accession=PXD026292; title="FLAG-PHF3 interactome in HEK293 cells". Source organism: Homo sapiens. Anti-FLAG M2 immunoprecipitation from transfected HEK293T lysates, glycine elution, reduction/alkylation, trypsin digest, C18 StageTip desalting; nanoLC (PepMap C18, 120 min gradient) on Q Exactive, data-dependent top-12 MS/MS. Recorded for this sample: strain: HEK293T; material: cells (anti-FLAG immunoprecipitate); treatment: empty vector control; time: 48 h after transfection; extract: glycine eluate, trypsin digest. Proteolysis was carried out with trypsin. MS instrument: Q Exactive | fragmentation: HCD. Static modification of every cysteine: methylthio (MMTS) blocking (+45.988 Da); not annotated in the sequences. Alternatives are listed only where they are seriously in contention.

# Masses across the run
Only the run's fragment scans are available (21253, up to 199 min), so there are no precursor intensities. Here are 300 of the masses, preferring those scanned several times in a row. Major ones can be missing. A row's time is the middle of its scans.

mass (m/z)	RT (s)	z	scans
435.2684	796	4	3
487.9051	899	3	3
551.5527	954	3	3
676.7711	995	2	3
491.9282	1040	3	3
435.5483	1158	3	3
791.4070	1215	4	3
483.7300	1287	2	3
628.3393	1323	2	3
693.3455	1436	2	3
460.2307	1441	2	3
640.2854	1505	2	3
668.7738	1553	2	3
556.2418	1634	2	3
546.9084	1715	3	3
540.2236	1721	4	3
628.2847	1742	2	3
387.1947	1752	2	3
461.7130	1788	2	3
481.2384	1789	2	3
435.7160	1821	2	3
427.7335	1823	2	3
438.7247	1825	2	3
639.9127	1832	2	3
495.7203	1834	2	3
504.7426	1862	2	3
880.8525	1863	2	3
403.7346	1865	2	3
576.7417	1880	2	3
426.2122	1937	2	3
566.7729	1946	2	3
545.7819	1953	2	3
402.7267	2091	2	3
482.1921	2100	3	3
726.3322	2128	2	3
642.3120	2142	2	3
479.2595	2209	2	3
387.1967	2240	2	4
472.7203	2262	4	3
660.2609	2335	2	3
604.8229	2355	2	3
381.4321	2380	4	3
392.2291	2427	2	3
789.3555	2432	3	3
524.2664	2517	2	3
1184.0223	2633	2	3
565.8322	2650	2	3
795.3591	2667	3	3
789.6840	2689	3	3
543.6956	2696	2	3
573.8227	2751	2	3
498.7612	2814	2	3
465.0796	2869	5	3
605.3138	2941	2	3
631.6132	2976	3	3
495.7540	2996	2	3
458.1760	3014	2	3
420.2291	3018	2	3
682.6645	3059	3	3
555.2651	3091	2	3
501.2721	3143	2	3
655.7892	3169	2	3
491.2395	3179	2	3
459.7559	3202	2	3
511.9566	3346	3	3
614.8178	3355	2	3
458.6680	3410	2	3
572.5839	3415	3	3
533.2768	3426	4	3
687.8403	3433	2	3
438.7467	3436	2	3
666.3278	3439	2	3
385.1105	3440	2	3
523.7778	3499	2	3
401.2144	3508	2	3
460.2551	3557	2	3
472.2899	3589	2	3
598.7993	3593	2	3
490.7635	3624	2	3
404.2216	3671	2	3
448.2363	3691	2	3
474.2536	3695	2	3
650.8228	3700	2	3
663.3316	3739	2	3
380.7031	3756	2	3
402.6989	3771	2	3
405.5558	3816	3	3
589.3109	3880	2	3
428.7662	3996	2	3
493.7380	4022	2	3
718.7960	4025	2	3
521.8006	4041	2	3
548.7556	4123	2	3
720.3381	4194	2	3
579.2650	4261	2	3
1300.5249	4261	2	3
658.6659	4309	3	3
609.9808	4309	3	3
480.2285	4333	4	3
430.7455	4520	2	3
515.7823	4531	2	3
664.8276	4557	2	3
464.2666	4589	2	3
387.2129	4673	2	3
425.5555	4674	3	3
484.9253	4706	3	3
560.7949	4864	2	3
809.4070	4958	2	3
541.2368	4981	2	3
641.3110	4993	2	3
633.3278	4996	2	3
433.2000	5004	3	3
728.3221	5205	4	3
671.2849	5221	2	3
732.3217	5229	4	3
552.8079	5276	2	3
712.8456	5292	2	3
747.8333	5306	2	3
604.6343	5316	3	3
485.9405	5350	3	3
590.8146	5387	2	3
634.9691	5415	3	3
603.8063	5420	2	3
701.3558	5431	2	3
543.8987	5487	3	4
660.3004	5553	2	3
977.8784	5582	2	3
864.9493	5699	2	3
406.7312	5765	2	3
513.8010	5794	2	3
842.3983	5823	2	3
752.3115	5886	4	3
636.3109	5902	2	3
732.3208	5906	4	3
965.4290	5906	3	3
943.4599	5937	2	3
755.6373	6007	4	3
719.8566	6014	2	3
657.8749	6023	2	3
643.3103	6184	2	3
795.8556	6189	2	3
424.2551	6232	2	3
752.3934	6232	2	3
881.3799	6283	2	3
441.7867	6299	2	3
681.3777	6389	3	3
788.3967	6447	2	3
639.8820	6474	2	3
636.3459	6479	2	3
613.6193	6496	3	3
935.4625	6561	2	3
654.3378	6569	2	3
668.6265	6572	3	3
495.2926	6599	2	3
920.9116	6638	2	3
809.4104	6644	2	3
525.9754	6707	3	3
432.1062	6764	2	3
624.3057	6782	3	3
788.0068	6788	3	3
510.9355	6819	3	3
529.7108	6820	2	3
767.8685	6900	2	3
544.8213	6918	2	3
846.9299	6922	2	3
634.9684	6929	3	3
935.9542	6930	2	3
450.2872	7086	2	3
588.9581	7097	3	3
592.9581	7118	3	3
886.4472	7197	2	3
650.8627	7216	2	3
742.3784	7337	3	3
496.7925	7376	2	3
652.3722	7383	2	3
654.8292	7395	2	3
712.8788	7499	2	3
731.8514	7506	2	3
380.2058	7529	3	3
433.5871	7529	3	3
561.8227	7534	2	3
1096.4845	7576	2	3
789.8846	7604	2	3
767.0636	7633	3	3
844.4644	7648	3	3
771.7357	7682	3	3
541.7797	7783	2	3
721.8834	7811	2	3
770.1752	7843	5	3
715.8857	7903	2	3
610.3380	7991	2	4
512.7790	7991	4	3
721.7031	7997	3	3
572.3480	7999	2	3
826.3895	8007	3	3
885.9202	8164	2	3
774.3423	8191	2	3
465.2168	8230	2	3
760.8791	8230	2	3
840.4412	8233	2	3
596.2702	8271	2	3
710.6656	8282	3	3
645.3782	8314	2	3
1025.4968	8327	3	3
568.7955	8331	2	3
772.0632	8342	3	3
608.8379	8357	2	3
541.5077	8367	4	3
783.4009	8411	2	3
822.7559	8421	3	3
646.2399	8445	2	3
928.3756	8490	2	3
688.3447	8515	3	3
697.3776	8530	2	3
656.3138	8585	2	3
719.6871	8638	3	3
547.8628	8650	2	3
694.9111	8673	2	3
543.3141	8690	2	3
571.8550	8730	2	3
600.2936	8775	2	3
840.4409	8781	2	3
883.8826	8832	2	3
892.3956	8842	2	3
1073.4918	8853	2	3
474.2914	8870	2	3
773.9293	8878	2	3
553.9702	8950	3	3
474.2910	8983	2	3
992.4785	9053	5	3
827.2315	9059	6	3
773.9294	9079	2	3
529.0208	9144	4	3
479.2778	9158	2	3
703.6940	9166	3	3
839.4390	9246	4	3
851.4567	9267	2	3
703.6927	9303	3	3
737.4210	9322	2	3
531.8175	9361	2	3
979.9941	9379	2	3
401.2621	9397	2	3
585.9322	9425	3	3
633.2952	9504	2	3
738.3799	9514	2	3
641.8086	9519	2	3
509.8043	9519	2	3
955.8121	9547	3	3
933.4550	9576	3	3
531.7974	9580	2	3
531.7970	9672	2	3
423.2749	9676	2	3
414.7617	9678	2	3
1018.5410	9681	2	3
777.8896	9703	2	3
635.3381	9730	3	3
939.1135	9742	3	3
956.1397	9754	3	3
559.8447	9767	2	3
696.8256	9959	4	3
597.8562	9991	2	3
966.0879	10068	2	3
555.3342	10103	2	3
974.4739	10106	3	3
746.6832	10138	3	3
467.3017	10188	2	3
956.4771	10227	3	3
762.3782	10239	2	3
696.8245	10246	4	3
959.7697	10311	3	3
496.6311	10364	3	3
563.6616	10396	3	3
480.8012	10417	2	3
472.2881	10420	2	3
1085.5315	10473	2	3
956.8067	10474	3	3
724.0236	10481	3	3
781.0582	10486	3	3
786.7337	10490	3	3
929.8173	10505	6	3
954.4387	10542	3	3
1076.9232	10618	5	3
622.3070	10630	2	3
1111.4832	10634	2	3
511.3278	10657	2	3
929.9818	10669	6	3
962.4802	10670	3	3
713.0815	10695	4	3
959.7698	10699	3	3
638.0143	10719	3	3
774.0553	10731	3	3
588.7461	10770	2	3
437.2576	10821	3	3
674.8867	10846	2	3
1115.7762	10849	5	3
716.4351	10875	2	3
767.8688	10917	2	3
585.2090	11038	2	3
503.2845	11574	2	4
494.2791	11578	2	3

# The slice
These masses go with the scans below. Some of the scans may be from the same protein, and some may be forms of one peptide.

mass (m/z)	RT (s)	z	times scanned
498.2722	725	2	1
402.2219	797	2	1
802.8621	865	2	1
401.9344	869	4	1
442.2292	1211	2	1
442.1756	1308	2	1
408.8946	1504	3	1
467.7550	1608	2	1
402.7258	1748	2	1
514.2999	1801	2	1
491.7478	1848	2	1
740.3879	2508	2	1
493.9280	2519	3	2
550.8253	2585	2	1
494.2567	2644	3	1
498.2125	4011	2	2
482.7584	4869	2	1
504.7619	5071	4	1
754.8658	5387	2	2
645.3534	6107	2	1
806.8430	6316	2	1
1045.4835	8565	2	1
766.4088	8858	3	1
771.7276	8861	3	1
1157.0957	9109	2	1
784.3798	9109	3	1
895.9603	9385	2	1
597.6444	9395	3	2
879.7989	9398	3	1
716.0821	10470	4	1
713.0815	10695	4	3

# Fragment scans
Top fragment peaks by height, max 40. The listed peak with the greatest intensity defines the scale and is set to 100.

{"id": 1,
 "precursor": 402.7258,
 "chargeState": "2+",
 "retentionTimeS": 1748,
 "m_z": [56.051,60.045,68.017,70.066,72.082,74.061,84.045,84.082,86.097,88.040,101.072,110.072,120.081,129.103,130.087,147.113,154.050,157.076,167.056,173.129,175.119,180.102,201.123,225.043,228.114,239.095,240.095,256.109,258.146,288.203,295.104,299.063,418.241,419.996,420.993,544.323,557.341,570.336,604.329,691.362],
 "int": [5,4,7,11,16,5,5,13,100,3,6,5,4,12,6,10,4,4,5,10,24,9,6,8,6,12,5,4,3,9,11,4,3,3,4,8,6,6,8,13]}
Marked peaks:
60.045 Imm-S
84.045 Imm-E-H2O
84.082 Imm-K-NH3
86.097 Imm-L/I
101.072 Imm-Q
129.103 y1-H2O
130.087 y1-NH3
147.113 y1
173.129 a2
201.123 b2
258.146 y2-H2O
604.329 y5
691.362 y6
Sequence: LSSQIEK [55%]
Protein: Nucleoprotein TPR (TPR, P12270), if the peptide is right

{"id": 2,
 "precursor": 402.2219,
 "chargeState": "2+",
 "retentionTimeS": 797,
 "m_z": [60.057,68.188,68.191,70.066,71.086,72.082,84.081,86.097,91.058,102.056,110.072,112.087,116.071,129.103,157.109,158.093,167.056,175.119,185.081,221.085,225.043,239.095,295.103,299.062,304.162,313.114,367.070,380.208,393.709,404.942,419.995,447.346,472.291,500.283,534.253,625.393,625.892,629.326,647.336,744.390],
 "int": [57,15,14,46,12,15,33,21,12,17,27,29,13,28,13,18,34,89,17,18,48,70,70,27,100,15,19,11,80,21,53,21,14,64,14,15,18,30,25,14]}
Marked peaks:
84.081 Imm-K-NH3
86.097 Imm-L/I
102.056 Imm-E
112.087 Imm-R-NH3
157.109 y1-H2O
158.093 y1-NH3
175.119 y1
304.162 y2
393.709 precursor-NH3²⁺
472.291 a5
500.283 b5
629.326 b6
Sequence: KNIGSER [30%]
Protein: Meiosis-specific with OB domain-containing protein (MEIOB, Q8N635), if the peptide is right

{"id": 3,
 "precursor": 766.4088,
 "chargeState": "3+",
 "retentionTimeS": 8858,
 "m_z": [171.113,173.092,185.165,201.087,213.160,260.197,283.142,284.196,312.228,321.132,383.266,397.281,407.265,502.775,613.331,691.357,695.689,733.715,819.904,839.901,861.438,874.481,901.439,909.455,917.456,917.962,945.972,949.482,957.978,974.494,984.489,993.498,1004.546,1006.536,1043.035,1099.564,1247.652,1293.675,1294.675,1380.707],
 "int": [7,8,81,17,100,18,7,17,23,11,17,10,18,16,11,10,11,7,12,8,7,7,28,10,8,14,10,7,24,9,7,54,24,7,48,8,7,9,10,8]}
Marked peaks:
171.113 VA internal
185.165 a2
213.160 b2
260.197 y2
284.196 LVA internal
312.228 b3
383.266 b4
397.281 LVAL internal
407.265 y3
502.775 y9²⁺
695.689 y18³⁺
819.904 y14²⁺
901.439 y15²⁺
945.972 b17²⁺
957.978 y16²⁺
984.489 y17-H2O²⁺
993.498 y17²⁺
1004.546 y9
1043.035 y18²⁺
1099.564 y19²⁺
1293.675 b11
1294.675 b11 isotope
1380.707 y12
Sequence: VLVALYEEPEKPNSALDFLK and a sodium ion in place of a proton (+21.982 Da), position not fixed by the fragments [90%]
Protein: c-Myc-binding protein (MYCBP, Q99417)

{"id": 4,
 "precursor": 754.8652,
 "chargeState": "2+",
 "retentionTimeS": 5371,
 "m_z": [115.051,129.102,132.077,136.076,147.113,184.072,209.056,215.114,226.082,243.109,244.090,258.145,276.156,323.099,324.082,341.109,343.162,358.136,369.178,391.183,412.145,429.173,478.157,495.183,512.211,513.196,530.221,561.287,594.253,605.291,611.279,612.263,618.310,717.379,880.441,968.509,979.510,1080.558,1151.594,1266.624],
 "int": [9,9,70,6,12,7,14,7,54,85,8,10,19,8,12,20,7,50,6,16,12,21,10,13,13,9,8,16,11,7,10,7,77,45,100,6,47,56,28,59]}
Marked peaks:
115.051 GG internal
129.102 y1-H2O
136.076 Imm-Y
147.113 y1
215.114 a2
226.082 b2-NH3
243.109 b2
258.145 y2-H2O
276.156 y2
341.109 b3-NH3
343.162 GGLD internal
358.136 b3
391.183 y3
412.145 b4-NH3
429.173 b4
512.211 b5-H2O
513.196 b5-NH3
530.221 b5
561.287 y5
611.279 b6-H2O
612.263 b6-NH3
618.310 y6
717.379 y7
880.441 y8
979.510 y9
1080.558 y10
1151.594 y11
1266.624 y12
Sequence: NQDATVYVGGLDEK [99%]
Protein: Splicing factor 3B subunit 4 (SF3B4, Q15427)

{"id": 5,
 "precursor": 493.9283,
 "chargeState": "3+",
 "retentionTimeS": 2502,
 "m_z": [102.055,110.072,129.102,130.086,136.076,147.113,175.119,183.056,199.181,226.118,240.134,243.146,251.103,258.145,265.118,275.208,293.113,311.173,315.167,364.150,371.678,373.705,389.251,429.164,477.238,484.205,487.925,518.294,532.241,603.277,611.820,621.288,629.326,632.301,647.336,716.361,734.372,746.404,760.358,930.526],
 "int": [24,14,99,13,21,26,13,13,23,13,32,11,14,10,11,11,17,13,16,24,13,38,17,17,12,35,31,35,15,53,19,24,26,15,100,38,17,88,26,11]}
Marked peaks:
102.055 a1
129.102 y1-H2O
130.086 y1-NH3
136.076 Imm-Y
147.113 y1
240.134 b2-H2O
243.146 NK internal
258.145 b2
265.118 YE-CO internal
275.208 y2
293.113 YE internal
315.167 y5-H2O²⁺
364.150 YEA internal
373.705 y6²⁺
389.251 y3
477.238 YEAI internal
487.925 precursor-H2O³⁺
518.294 y4
532.241 b4-H2O
611.820 y10²⁺
621.288 b5
629.326 y5-H2O
647.336 y5
716.361 b6-H2O
734.372 b6
746.404 y6
930.526 y8
Sequence: EKYEAIVEENKK [99%]
Protein: c-Myc-binding protein (MYCBP, Q99417)

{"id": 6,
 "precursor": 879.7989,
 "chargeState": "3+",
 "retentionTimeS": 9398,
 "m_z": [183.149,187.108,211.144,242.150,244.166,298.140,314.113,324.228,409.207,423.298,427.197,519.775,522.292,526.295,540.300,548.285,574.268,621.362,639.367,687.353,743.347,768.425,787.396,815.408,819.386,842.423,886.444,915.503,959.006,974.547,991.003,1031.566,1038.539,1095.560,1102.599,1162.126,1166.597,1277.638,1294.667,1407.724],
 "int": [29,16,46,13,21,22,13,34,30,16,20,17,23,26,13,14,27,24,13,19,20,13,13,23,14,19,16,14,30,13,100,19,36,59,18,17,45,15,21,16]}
Marked peaks:
183.149 PL-CO internal
187.108 b2
211.144 PL internal
242.150 LQ internal
244.166 y2
298.140 b3-H2O
324.228 PLL internal
519.775 y9²⁺
526.295 b5
548.285 y10²⁺
621.362 b6-H2O
639.367 b6
743.347 y6
768.425 PLLW[+15.9949]EL internal
842.423 y7
974.547 y9-CH4SO
991.003 y17-H2O²⁺
1031.566 y10-CH4SO
1038.539 y9
1095.560 y10
1102.599 y11-CH4SO
1166.597 y11
1277.638 y12-NH3
1294.667 y12
1407.724 y13
Sequence: VSEPLLW[+15.9949]ELFLQAGPVVNTHM[+15.9949]PK [65%]
Protein: Splicing factor 3B subunit 4 (SF3B4, Q15427), if the peptide is right

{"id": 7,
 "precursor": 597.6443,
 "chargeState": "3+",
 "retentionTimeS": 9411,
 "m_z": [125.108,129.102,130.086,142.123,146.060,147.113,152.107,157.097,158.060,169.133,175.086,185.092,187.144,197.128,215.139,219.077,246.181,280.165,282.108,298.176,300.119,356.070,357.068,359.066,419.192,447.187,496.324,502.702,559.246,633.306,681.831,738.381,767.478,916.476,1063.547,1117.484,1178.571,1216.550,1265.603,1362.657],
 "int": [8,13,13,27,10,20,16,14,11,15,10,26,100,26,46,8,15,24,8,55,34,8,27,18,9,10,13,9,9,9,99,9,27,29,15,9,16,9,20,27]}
Marked peaks:
129.102 y1-H2O
130.086 y1-NH3
147.113 y1
157.097 PS-CO internal
185.092 PS internal
187.144 a2
197.128 b2-H2O
215.139 b2
246.181 y2
282.108 PSD-H2O internal
298.176 b3-H2O
300.119 PSD internal
447.187 PSDF internal
496.324 y4
633.306 y11²⁺
681.831 y12²⁺
738.381 y13²⁺
767.478 y7
916.476 y8
1063.547 y9
1178.571 y10
1265.603 y11
1362.657 y12
Sequence: LTTLPSDFCGLTHLVK [99%]
Protein: Leucine-rich repeat-containing protein 59 (LRRC59, Q96AG4)

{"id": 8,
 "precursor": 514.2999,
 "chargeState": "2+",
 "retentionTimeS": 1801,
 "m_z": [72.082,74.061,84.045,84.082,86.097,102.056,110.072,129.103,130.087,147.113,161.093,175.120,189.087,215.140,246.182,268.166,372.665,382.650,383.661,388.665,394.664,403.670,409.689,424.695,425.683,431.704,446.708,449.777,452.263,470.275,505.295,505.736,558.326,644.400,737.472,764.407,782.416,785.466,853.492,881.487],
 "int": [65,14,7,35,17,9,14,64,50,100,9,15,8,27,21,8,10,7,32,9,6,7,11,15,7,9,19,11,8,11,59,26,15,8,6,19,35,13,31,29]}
Marked peaks: nothing assigned
Sequence: no confident match

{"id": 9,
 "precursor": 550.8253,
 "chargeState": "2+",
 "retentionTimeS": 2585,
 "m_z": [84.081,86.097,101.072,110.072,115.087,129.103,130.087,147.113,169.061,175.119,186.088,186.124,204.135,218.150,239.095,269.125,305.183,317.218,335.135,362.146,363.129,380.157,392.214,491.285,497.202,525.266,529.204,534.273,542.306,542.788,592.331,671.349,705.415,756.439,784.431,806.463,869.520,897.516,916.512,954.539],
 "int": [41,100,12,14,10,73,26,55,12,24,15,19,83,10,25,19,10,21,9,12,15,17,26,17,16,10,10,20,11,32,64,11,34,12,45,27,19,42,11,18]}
Marked peaks:
84.081 Imm-K-NH3
86.097 Imm-L/I
101.072 Imm-Q
129.103 y1-H2O
130.087 y1-NH3
147.113 y1
186.124 y2-H2O
204.135 y2
317.218 y3
671.349 b6
756.439 a7
784.431 b7
869.520 a8
897.516 b8
954.539 b9
Sequence: LREQGSLLGK [90%]
Protein: Multifunctional protein CAD (CAD, P27708)

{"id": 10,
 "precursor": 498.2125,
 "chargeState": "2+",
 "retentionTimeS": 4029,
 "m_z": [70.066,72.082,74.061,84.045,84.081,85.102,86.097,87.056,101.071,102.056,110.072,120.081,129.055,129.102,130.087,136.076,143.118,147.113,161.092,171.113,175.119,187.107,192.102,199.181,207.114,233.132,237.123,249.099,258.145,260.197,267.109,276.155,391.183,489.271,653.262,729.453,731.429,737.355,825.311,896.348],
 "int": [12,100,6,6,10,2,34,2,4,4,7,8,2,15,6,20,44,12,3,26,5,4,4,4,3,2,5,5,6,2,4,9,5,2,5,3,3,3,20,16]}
Marked peaks:
72.082 Imm-V
84.045 Imm-E-H2O
84.081 Imm-K-NH3
86.097 Imm-L/I
102.056 Imm-E
129.102 y1-H2O
130.087 y1-NH3
143.118 a2
147.113 y1
171.113 b2
258.145 y2-H2O
276.155 y2
391.183 y3
653.262 y5
825.311 y7
896.348 y8
Sequence: VAGDCLDEK [99%]
Protein: Leucine-rich repeat-containing protein 59 (LRRC59, Q96AG4)

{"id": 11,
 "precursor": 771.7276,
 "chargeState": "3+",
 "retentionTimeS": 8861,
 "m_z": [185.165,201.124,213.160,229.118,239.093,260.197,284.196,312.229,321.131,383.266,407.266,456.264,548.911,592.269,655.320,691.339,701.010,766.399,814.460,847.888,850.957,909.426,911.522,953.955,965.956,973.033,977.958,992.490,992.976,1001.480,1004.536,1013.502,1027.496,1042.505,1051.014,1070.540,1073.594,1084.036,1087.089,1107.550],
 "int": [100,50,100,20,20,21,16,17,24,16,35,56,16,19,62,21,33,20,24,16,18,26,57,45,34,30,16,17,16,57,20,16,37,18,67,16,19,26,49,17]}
Marked peaks:
185.165 a2
201.124 LD-CO internal
213.160 b2
229.118 LD internal
260.197 y2
284.196 LVA internal
312.229 b3
383.266 b4
407.266 y3
655.320 b11²⁺
701.010 y18³⁺
909.426 y15²⁺
953.955 b17²⁺
965.956 y16²⁺
1001.480 y17²⁺
1004.536 y9
1027.496 b18²⁺
1042.505 y18-NH3²⁺
1051.014 y18²⁺
1084.036 b19²⁺
1107.550 y19²⁺
Sequence: VLVALYEEPEKPNSALDFLK, carrying a calcium ion in place of two protons (+37.947 Da) at an undetermined site [40%]
Protein: c-Myc-binding protein (MYCBP, Q99417), if the peptide is right

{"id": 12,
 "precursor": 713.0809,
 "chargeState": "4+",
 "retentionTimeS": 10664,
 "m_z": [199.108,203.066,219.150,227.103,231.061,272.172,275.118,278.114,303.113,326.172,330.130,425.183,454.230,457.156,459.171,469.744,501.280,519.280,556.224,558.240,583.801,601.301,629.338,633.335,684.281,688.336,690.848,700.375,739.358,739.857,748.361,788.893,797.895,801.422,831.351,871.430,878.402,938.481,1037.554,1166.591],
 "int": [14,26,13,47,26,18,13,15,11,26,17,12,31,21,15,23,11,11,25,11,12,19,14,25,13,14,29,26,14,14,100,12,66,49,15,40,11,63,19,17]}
Marked peaks:
199.108 PE-CO internal
203.066 a2
227.103 PE internal
231.061 b2
272.172 y2
278.114 SW[+3.9949] internal
326.172 PEV internal
330.130 VDD internal
425.183 FSW[+3.9949] internal
454.230 PEVQ internal
457.156 b4
459.171 DDVE internal
469.744 y8²⁺
501.280 y4
519.280 y9²⁺
556.224 b5
583.801 y10²⁺
601.301 PEVQF internal
629.338 y5
633.335 y11²⁺
684.281 b6
688.336 PEVQFS internal
690.848 y12²⁺
700.375 y6
739.358 y13-H2O²⁺
739.857 y13-H2O²⁺ isotope
748.361 y13²⁺
788.893 y14-H2O²⁺
797.895 y14²⁺
801.422 y7
831.351 b7
871.430 y15²⁺
938.481 y8
1037.554 y9
1166.591 y10
Sequence: DDPEVQFSW[+3.9949]FVDDVEVHTAQTQPR [85%]

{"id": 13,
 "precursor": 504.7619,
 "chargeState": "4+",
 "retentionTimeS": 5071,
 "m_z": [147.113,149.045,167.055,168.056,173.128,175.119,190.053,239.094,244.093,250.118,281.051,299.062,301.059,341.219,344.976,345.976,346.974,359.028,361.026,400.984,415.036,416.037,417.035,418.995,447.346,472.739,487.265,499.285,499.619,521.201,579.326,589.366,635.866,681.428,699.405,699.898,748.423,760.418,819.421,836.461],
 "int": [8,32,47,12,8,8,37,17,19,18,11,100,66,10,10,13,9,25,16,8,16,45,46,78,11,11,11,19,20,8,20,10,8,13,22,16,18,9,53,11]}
Marked peaks: nothing assigned
Sequence: not identified

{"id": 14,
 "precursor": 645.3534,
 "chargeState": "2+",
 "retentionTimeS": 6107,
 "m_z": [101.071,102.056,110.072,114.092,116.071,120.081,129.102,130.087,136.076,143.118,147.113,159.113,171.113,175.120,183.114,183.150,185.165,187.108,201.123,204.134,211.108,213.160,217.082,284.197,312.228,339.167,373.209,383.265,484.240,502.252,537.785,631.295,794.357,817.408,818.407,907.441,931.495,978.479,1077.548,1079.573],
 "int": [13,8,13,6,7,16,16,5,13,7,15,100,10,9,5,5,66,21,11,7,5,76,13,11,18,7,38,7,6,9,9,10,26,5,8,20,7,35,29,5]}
Relative to scan 3, the neutral mass is about 1007.51 Da lighter. The peaks in common include scan 3's b2, b3 and b4.
Marked peaks:
102.056 Imm-E
129.102 y1-H2O
130.087 y1-NH3
136.076 Imm-Y
143.118 VA-CO internal
147.113 y1
171.113 VA internal
185.165 a2
213.160 b2
284.197 LVA internal
312.228 b3
373.209 y3
383.265 b4
484.240 y4-H2O
502.252 y4
631.295 y5
794.357 y6
907.441 y7
978.479 y8
1077.548 y9
Sequence: VLVALYEEPEK [99%]
Protein: c-Myc-binding protein (MYCBP, Q99417)

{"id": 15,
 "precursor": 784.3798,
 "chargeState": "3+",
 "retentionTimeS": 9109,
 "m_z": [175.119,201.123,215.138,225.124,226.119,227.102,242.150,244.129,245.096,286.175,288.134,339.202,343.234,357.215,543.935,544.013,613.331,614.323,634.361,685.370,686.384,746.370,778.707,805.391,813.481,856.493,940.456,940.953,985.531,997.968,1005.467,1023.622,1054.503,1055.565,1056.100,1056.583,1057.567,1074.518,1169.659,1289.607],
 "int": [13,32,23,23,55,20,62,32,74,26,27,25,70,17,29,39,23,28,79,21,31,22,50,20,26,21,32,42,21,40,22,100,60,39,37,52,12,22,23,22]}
Marked peaks: nothing assigned
Sequence: no peptide assigned

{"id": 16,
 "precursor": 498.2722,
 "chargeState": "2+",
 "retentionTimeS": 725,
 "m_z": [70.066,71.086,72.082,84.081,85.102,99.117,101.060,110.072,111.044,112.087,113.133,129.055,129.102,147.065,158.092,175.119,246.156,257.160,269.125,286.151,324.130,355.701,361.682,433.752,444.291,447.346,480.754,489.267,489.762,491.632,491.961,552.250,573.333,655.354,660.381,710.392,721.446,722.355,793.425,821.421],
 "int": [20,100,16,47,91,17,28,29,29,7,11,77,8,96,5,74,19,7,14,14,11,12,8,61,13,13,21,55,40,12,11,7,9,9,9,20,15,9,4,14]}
Marked peaks:
72.082 Imm-V
110.072 Imm-H
112.087 Imm-R-NH3
158.092 y1-NH3
175.119 y1
257.160 y2-NH3
269.125 b2-NH3
286.151 b2
355.701 y6²⁺
361.682 b6²⁺
433.752 y7²⁺
444.291 y4
489.267 precursor-H2O²⁺
489.762 precursor-NH3²⁺
552.250 b4
573.333 y5
710.392 y6
722.355 b6
793.425 a7
821.421 b7
Sequence: ERHEAVVR [99%]
Protein: Ensconsin (MAP7, Q14244)

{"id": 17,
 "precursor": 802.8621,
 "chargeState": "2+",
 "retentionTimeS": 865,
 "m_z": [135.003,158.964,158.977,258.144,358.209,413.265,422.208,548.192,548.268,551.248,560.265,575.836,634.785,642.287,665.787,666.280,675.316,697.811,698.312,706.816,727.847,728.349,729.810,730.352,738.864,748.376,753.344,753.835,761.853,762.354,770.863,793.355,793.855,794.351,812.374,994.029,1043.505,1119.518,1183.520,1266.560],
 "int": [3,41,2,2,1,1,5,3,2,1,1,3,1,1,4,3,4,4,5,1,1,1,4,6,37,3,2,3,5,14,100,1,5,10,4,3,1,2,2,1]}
Marked peaks:
258.144 y2-NH3
358.209 y3-CH4SO
422.208 y3
551.248 y4
642.287 y10-H2O²⁺
665.787 b10²⁺
675.316 b5
729.810 b11²⁺
748.376 b6-CH4SO
770.863 precursor-CH4SO²⁺
793.355 y6
793.855 precursor-H2O²⁺
794.351 precursor-NH3²⁺
812.374 b6
1043.505 y8
1119.518 b9-CH4SO
1183.520 b9
1266.560 b10-CH4SO
Sequence: RM[+15.9949]EELHNQEM[+15.9949]QK [90%]
Protein: Splicing factor, proline- and glutamine-rich (SFPQ, P23246)

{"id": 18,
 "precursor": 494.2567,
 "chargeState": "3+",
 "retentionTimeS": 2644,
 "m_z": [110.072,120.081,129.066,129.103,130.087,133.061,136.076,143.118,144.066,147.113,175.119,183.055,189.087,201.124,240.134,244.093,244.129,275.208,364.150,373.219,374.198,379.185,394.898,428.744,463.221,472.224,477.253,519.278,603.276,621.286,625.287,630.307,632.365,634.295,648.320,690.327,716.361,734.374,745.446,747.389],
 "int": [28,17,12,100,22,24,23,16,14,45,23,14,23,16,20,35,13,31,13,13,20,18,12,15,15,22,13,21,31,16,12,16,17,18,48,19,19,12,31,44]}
Relative to scan 5, the neutral mass is about 0.99 Da heavier. Recurring here: that scan's b5, b6, y1 and y2. Shifted by that mass, divided by the ion's charge: scan 5's y4 to 519.278, y5 to 648.320, y6 to 747.389, y6²⁺ to 374.198.
Marked peaks:
129.103 y1-H2O
130.087 y1-NH3
136.076 Imm-Y
147.113 y1
240.134 b2-H2O
275.208 y2
364.150 YEA internal
374.198 y6²⁺
519.278 y4
603.276 b5-H2O
621.286 b5
630.307 y5-H2O
648.320 y5
716.361 b6-H2O
734.374 b6
747.389 y6
Sequence: EKYEAIVEEN[+0.9840]KK [98%]
Protein: c-Myc-binding protein (MYCBP, Q99417)

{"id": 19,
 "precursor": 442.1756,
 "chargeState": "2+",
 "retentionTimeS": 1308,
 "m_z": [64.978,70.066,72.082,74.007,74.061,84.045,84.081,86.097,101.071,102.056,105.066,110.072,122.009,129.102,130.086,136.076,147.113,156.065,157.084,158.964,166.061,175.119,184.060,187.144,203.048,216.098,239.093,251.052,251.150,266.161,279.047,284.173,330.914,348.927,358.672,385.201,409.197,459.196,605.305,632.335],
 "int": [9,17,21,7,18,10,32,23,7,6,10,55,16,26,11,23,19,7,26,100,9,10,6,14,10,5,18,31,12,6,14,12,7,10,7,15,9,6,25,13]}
Marked peaks:
84.045 Imm-E-H2O
84.081 Imm-K-NH3
102.056 Imm-E
110.072 Imm-H
122.009 a1
129.102 y1-H2O
130.086 y1-NH3
136.076 Imm-Y
147.113 y1
251.052 a2
266.161 y2-H2O
279.047 b2
284.173 y2
358.672 y6-H2O²⁺
459.196 YSAH internal
605.305 y5
Sequence: CEYSAHK [80%]
Protein: Adipose-secreted signaling protein (ADISSP, Q9GZN8), if the peptide is right

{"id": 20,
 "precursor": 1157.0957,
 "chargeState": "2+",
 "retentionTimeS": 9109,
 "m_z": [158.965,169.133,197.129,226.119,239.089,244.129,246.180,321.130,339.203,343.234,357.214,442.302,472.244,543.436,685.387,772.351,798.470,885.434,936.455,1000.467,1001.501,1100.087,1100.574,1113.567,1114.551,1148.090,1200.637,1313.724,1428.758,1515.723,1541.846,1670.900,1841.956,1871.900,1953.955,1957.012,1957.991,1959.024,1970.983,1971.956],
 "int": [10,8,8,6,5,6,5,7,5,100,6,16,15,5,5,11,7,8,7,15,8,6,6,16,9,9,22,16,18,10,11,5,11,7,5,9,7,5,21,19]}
Marked peaks:
169.133 VP-CO internal
197.129 VP internal
226.119 b2-H2O
244.129 b2
246.180 y2
339.203 b3-H2O
343.234 y3
357.214 b3
442.302 y4
472.244 b4
685.387 y6
772.351 b7
798.470 y7
885.434 b8
936.455 b17²⁺
1000.467 b9
1148.090 precursor-H2O²⁺
1200.637 y11
1313.724 y12
1428.758 y13
1515.723 b14
1541.846 y14
1670.900 y15
1841.956 y17
1871.900 b17
1953.955 b18-NH3
1957.012 y18
1970.983 b18
Sequence: DKLDGNELDLSLSDLNEVPVK [99%]
Protein: Leucine-rich repeat-containing protein 59 (LRRC59, Q96AG4)

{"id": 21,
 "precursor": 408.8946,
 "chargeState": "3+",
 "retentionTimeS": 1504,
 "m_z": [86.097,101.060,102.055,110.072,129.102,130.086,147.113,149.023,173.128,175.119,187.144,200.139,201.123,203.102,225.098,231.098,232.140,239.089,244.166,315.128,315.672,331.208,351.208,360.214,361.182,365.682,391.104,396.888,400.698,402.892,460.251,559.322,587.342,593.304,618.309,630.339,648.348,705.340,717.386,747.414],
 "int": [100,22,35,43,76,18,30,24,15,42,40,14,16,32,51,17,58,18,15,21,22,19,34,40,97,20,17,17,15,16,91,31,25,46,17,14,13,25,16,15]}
Marked peaks:
86.097 Imm-L/I
102.055 a1
110.072 Imm-H
173.128 TV-CO internal
175.119 y1
201.123 TV internal
232.140 y2
361.182 y3
402.892 precursor-H2O³⁺
460.251 y4
559.322 y5
648.348 b6-H2O
717.386 y7
747.414 b7-H2O
Sequence: EKLHGTVVEGR [99%]
Protein: RNA binding protein fox-1 homolog 1 (RBFOX1, Q9NWB1) (or a close relative)

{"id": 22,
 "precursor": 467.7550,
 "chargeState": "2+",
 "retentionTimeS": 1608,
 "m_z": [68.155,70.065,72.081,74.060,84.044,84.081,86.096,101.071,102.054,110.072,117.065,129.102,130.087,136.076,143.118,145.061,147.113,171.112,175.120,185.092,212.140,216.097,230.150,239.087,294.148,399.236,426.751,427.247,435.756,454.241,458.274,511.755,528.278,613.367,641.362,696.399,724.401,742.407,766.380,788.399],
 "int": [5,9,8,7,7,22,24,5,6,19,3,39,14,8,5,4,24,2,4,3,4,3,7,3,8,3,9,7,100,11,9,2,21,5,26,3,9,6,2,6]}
Marked peaks:
84.044 Imm-E-H2O
84.081 Imm-K-NH3
86.096 Imm-L/I
102.054 Imm-E
129.102 y1-H2O
130.087 y1-NH3
147.113 y1
230.150 y2-CH4SO
294.148 y2
399.236 b3
435.756 precursor-CH4SO²⁺
528.278 b4
613.367 a5
641.362 b5
724.401 b6-CH4SO
788.399 b6
Sequence: RLEEIM[+15.9949]K [80%]; alternatively RIEEIM[+15.9949]K [15%]
The sequence fits with Ile and with Leu.
Protein: Ensconsin (MAP7, Q14244) (or a close relative)

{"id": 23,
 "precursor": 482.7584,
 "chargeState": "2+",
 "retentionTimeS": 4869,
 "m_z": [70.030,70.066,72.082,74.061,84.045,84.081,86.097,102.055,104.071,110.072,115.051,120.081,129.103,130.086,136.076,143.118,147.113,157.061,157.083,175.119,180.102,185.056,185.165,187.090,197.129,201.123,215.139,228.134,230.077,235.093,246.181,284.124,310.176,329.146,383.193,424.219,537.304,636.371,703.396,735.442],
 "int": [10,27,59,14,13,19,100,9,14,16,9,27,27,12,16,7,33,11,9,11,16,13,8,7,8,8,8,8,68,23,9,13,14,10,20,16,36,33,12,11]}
Marked peaks:
72.082 Imm-V
84.081 Imm-K-NH3
86.097 Imm-L/I
129.103 y1-H2O
130.086 y1-NH3
136.076 Imm-Y
147.113 y1
228.134 IN internal
230.077 b2
310.176 y2
329.146 b3
424.219 y3
537.304 y4
636.371 y5
735.442 y6
Sequence: NN[+0.9840]VVINYK [70%]; alternatively N[+0.9840]NVVINYK [30%]
The fragments leave the site open.
Protein: Pre-mRNA-processing-splicing factor 8 (PRPF8, Q6P2Q9)

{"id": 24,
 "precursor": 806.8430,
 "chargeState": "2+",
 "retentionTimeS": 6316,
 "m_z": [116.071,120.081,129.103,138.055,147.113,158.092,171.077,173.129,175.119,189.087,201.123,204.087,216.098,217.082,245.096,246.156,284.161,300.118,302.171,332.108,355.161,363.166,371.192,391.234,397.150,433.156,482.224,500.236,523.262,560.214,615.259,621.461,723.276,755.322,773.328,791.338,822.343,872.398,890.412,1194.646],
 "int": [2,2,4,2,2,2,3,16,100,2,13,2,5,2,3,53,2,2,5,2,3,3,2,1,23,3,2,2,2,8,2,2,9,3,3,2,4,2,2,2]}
Marked peaks: nothing assigned
Sequence: not identified

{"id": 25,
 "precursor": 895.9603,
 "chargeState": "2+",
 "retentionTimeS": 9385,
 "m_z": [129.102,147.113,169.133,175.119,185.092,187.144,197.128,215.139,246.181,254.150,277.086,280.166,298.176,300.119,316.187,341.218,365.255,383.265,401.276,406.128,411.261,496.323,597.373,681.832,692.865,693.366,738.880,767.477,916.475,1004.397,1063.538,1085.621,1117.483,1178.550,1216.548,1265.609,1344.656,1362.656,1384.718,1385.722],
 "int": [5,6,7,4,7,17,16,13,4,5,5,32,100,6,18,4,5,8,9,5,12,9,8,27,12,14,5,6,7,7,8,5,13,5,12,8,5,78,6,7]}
The same neutral mass as scan 7, at another charge and at about the same time. Recurring here: that scan's y2, y4, y7, y8, y9, y11, y12 and y12²⁺.
Marked peaks:
129.102 y1-H2O
147.113 y1
185.092 PS internal
187.144 a2
197.128 b2-H2O
215.139 b2
246.181 y2
298.176 b3-H2O
300.119 PSD internal
316.187 b3
411.261 b4-H2O
496.323 y4
597.373 y5
681.832 y12²⁺
767.477 y7
916.475 y8
1063.538 y9
1265.609 y11
1344.656 y12-H2O
1362.656 y12
Sequence: LTTLPSDFCGLTHLVK [99%]
Protein: Leucine-rich repeat-containing protein 59 (LRRC59, Q96AG4)

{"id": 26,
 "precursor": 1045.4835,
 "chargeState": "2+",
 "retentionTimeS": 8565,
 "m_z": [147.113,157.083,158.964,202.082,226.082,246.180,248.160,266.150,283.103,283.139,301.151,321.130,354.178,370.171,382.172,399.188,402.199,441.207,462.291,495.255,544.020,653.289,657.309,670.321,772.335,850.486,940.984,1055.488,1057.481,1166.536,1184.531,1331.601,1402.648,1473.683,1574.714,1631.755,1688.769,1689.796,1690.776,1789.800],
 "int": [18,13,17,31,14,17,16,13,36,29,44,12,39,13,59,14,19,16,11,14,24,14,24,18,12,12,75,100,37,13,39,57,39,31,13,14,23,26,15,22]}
Marked peaks:
147.113 y1
202.082 b2
246.180 y2
283.139 b3-H2O
301.151 b3
399.188 PSVD internal
402.199 b4
441.207 b5-H2O
657.309 y5
670.321 b8-H2O
772.335 y6
1055.488 y9
1184.531 y10
1331.601 y11
1402.648 y12
1473.683 y13
1574.714 y14
1631.755 y15
1688.769 y16
1789.800 y17
Sequence: NSVTGGTAAFEPSVDYCVVK [99%]
Protein: Multifunctional protein CAD (CAD, P27708)

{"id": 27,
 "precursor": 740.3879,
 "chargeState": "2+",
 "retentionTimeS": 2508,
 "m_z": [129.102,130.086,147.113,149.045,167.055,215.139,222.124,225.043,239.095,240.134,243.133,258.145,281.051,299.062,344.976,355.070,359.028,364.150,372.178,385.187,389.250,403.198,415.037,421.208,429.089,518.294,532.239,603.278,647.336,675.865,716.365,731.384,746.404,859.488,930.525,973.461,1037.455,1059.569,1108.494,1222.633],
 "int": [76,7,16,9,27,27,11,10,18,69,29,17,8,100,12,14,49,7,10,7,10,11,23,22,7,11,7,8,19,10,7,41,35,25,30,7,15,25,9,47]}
Same neutral mass as scan 5, at another charge and at about the same time. The peaks in common include scan 5's b2, y1, y3, y4, y5, y6 and y8.
Marked peaks:
129.102 y1-H2O
130.086 y1-NH3
147.113 y1
240.134 b2-H2O
258.145 b2
364.150 YEA internal
389.250 y3
403.198 b3-H2O
421.208 b3
518.294 y4
532.239 b4-H2O
647.336 y5
675.865 y11²⁺
716.365 b6-H2O
731.384 precursor-H2O²⁺
746.404 y6
859.488 y7
930.525 y8
1059.569 y9
1222.633 y10
Sequence: EKYEAIVEENKK [99%]
Protein: c-Myc-binding protein (MYCBP, Q99417)

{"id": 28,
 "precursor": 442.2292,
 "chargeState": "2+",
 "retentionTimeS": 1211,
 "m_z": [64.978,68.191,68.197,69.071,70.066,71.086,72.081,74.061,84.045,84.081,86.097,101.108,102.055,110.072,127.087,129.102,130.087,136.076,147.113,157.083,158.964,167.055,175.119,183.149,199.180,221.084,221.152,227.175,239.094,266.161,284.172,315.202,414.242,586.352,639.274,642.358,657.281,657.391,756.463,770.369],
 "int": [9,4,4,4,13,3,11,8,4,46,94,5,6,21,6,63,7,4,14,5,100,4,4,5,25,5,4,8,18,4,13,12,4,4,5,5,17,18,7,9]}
Marked peaks:
84.045 Imm-E-H2O
84.081 Imm-K-NH3
86.097 Imm-L/I
101.108 Imm-K
102.055 Imm-E
110.072 Imm-H
129.102 y1-H2O
130.087 y1-NH3
147.113 y1
199.180 a2
227.175 b2
266.161 y2-H2O
284.172 y2
639.274 y5-H2O
657.281 y5
770.369 y6
Sequence: ILEEDHK [99%]
Protein: Eukaryotic translation initiation factor 4E transporter (EIF4ENIF1, Q9NRA8)
Another precursor seems to contribute: KVAVATPAK, charge 2, m/z 442.78; its peaks: y3 315.202, y6 586.352, y7 657.391, y8 756.463

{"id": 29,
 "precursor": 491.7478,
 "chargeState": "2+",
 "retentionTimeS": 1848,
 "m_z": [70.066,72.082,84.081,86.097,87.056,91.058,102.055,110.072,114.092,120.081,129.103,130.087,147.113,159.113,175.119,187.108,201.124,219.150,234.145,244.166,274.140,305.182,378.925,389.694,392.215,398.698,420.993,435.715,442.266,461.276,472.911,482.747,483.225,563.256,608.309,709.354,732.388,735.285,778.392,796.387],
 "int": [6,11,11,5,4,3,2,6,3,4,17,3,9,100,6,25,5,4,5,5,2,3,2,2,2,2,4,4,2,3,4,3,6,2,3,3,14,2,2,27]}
Marked peaks:
72.082 Imm-V
84.081 Imm-K-NH3
86.097 Imm-L/I
87.056 Imm-N
129.103 y1-H2O
130.087 y1-NH3
147.113 y1
159.113 a2
187.108 b2
201.124 LS internal
234.145 y2
274.140 b3
389.694 y7-H2O²⁺
398.698 y7²⁺
461.276 y4
482.747 precursor-H2O²⁺
608.309 y5
709.354 y6
732.388 y7-CH4SO
796.387 y7
Sequence: SVSTM[+15.9949]NLSK [99%]
Protein: Ensconsin (MAP7, Q14244)

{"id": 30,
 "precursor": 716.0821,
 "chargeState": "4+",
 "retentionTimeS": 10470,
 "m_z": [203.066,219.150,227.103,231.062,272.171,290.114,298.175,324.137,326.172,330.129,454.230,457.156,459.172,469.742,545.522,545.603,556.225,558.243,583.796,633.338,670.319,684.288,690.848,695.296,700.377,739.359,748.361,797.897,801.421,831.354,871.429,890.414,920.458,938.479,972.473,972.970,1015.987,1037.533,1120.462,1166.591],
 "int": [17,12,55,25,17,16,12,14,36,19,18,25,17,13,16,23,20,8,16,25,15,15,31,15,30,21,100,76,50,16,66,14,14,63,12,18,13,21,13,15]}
Relative to scan 12, the neutral mass is about 12.00 Da heavier. The peaks in common include scan 12's y9, y10, y10²⁺, y11²⁺, y12²⁺, y13²⁺, y14²⁺ and y15²⁺.
Marked peaks:
203.066 a2
227.103 PE internal
231.062 b2
272.171 y2
290.114 SW[+15.9949] internal
326.172 PEV internal
330.129 VDD internal
454.230 PEVQ internal
457.156 b4
459.172 DDVE internal
469.742 y8²⁺
556.225 b5
583.796 y10²⁺
633.338 y11²⁺
684.288 b6
690.848 y12²⁺
700.377 y6
739.359 y13-H2O²⁺
748.361 y13²⁺
797.897 y14²⁺
801.421 y7
831.354 b7
871.429 y15²⁺
920.458 y8-H2O
938.479 y8
972.473 y16²⁺
972.970 y16²⁺ isotope
1015.987 y17²⁺
1037.533 y9
1120.462 b9
1166.591 y10
Sequence: DDPEVQFSW[+15.9949]FVDDVEVHTAQTQPR [90%]

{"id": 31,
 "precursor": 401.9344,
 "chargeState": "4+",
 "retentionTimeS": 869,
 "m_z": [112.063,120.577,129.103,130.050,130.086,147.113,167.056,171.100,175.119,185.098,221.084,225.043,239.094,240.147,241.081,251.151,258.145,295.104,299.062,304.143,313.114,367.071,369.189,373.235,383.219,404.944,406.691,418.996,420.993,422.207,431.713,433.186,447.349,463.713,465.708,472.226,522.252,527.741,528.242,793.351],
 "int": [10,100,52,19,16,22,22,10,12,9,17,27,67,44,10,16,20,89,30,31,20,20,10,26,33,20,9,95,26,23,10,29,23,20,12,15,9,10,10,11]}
Marked peaks:
129.103 y1-H2O
130.086 y1-NH3
147.113 y1
240.147 b2-CH4SO
258.145 y2-NH3
304.143 b2
369.189 b3-CH4SO
406.691 b6²⁺
422.207 y3
433.186 b3
463.713 b7²⁺
465.708 y7²⁺
522.252 y8²⁺
527.741 b8²⁺
528.242 b8²⁺ isotope
793.351 y6
Sequence: RM[+15.9949]EELHNQEM[+15.9949]QK [99%]
Protein: Splicing factor, proline- and glutamine-rich (SFPQ, P23246)

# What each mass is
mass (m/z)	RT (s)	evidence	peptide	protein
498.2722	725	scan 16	ERHEAVVR	MAP7
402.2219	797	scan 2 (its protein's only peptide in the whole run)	KNIGSER (only a guess)	MEIOB, if the peptide is right (rests on one peptide)
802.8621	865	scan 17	RM[+15.9949]EELHNQEM[+15.9949]QK	SFPQ
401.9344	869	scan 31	RM[+15.9949]EELHNQEM[+15.9949]QK	SFPQ
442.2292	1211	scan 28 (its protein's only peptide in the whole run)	ILEEDHK	EIF4ENIF1 (rests on one peptide)
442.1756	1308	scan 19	CEYSAHK (uncertain)	ADISSP, if the peptide is right
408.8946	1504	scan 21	EKLHGTVVEGR	RBFOX1 (or a close relative)
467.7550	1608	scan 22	RLEEIM[+15.9949]K (I or L uncertain)	MAP7 (or a close relative)
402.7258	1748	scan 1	LSSQIEK (uncertain)	TPR, if the peptide is right
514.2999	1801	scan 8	unknown	-
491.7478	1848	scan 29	SVSTM[+15.9949]NLSK	MAP7
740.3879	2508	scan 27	EKYEAIVEENKK	MYCBP
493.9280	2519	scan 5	EKYEAIVEENKK	MYCBP
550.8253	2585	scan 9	LREQGSLLGK	CAD
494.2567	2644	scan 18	EKYEAIVEEN[+0.9840]KK	MYCBP
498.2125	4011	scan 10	VAGDCLDEK	LRRC59
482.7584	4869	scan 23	NN[+0.9840]VVINYK (site uncertain)	PRPF8
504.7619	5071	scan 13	unknown	-
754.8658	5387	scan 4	NQDATVYVGGLDEK	SF3B4
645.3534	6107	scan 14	VLVALYEEPEK	MYCBP
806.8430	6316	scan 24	unknown	-
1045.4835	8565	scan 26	NSVTGGTAAFEPSVDYCVVK	CAD
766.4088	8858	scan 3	VLVALYEEPEKPNSALDFLK, carrying a sodium ion in place of a proton (+21.982 Da) at an undetermined site	MYCBP
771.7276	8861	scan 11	VLVALYEEPEKPNSALDFLK with a calcium ion in place of two protons (+37.947 Da) (unlocalised) (only a guess)	MYCBP, if the peptide is right
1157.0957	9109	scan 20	DKLDGNELDLSLSDLNEVPVK	LRRC59
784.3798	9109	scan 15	unknown	-
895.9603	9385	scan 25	LTTLPSDFCGLTHLVK	LRRC59
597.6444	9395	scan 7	LTTLPSDFCGLTHLVK	LRRC59
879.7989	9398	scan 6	VSEPLLW[+15.9949]ELFLQAGPVVNTHM[+15.9949]PK (uncertain)	SF3B4, if the peptide is right
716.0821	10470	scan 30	DDPEVQFSW[+15.9949]FVDDVEVHTAQTQPR	-
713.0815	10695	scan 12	DDPEVQFSW[+3.9949]FVDDVEVHTAQTQPR	-

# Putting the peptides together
- Scans 3, 5, 14, 18 and 27: 3 peptides of c-Myc-binding protein (MYCBP, Q99417). These scans cover residues 30-49 and 74-85 of its 103 residues. Scan 11 may belong here too.
- Scans 7, 10, 20 and 25: 3 peptides of Leucine-rich repeat-containing protein 59 (LRRC59, Q96AG4). These scans cover residues 13-33, 51-66 and 127-135 of its 307 residues.
- Scans 9 and 26: 2 peptides of Multifunctional protein CAD (CAD, P27708). These scans cover residues 128-137 and 720-739 of its 2225 residues.
- Scans 16, 22 and 29: 3 peptides of Ensconsin (MAP7, Q14244). These scans cover residues 137-144, 181-189 and 602-608 of its 749 residues. 1 of the peptides could also come from a close relative.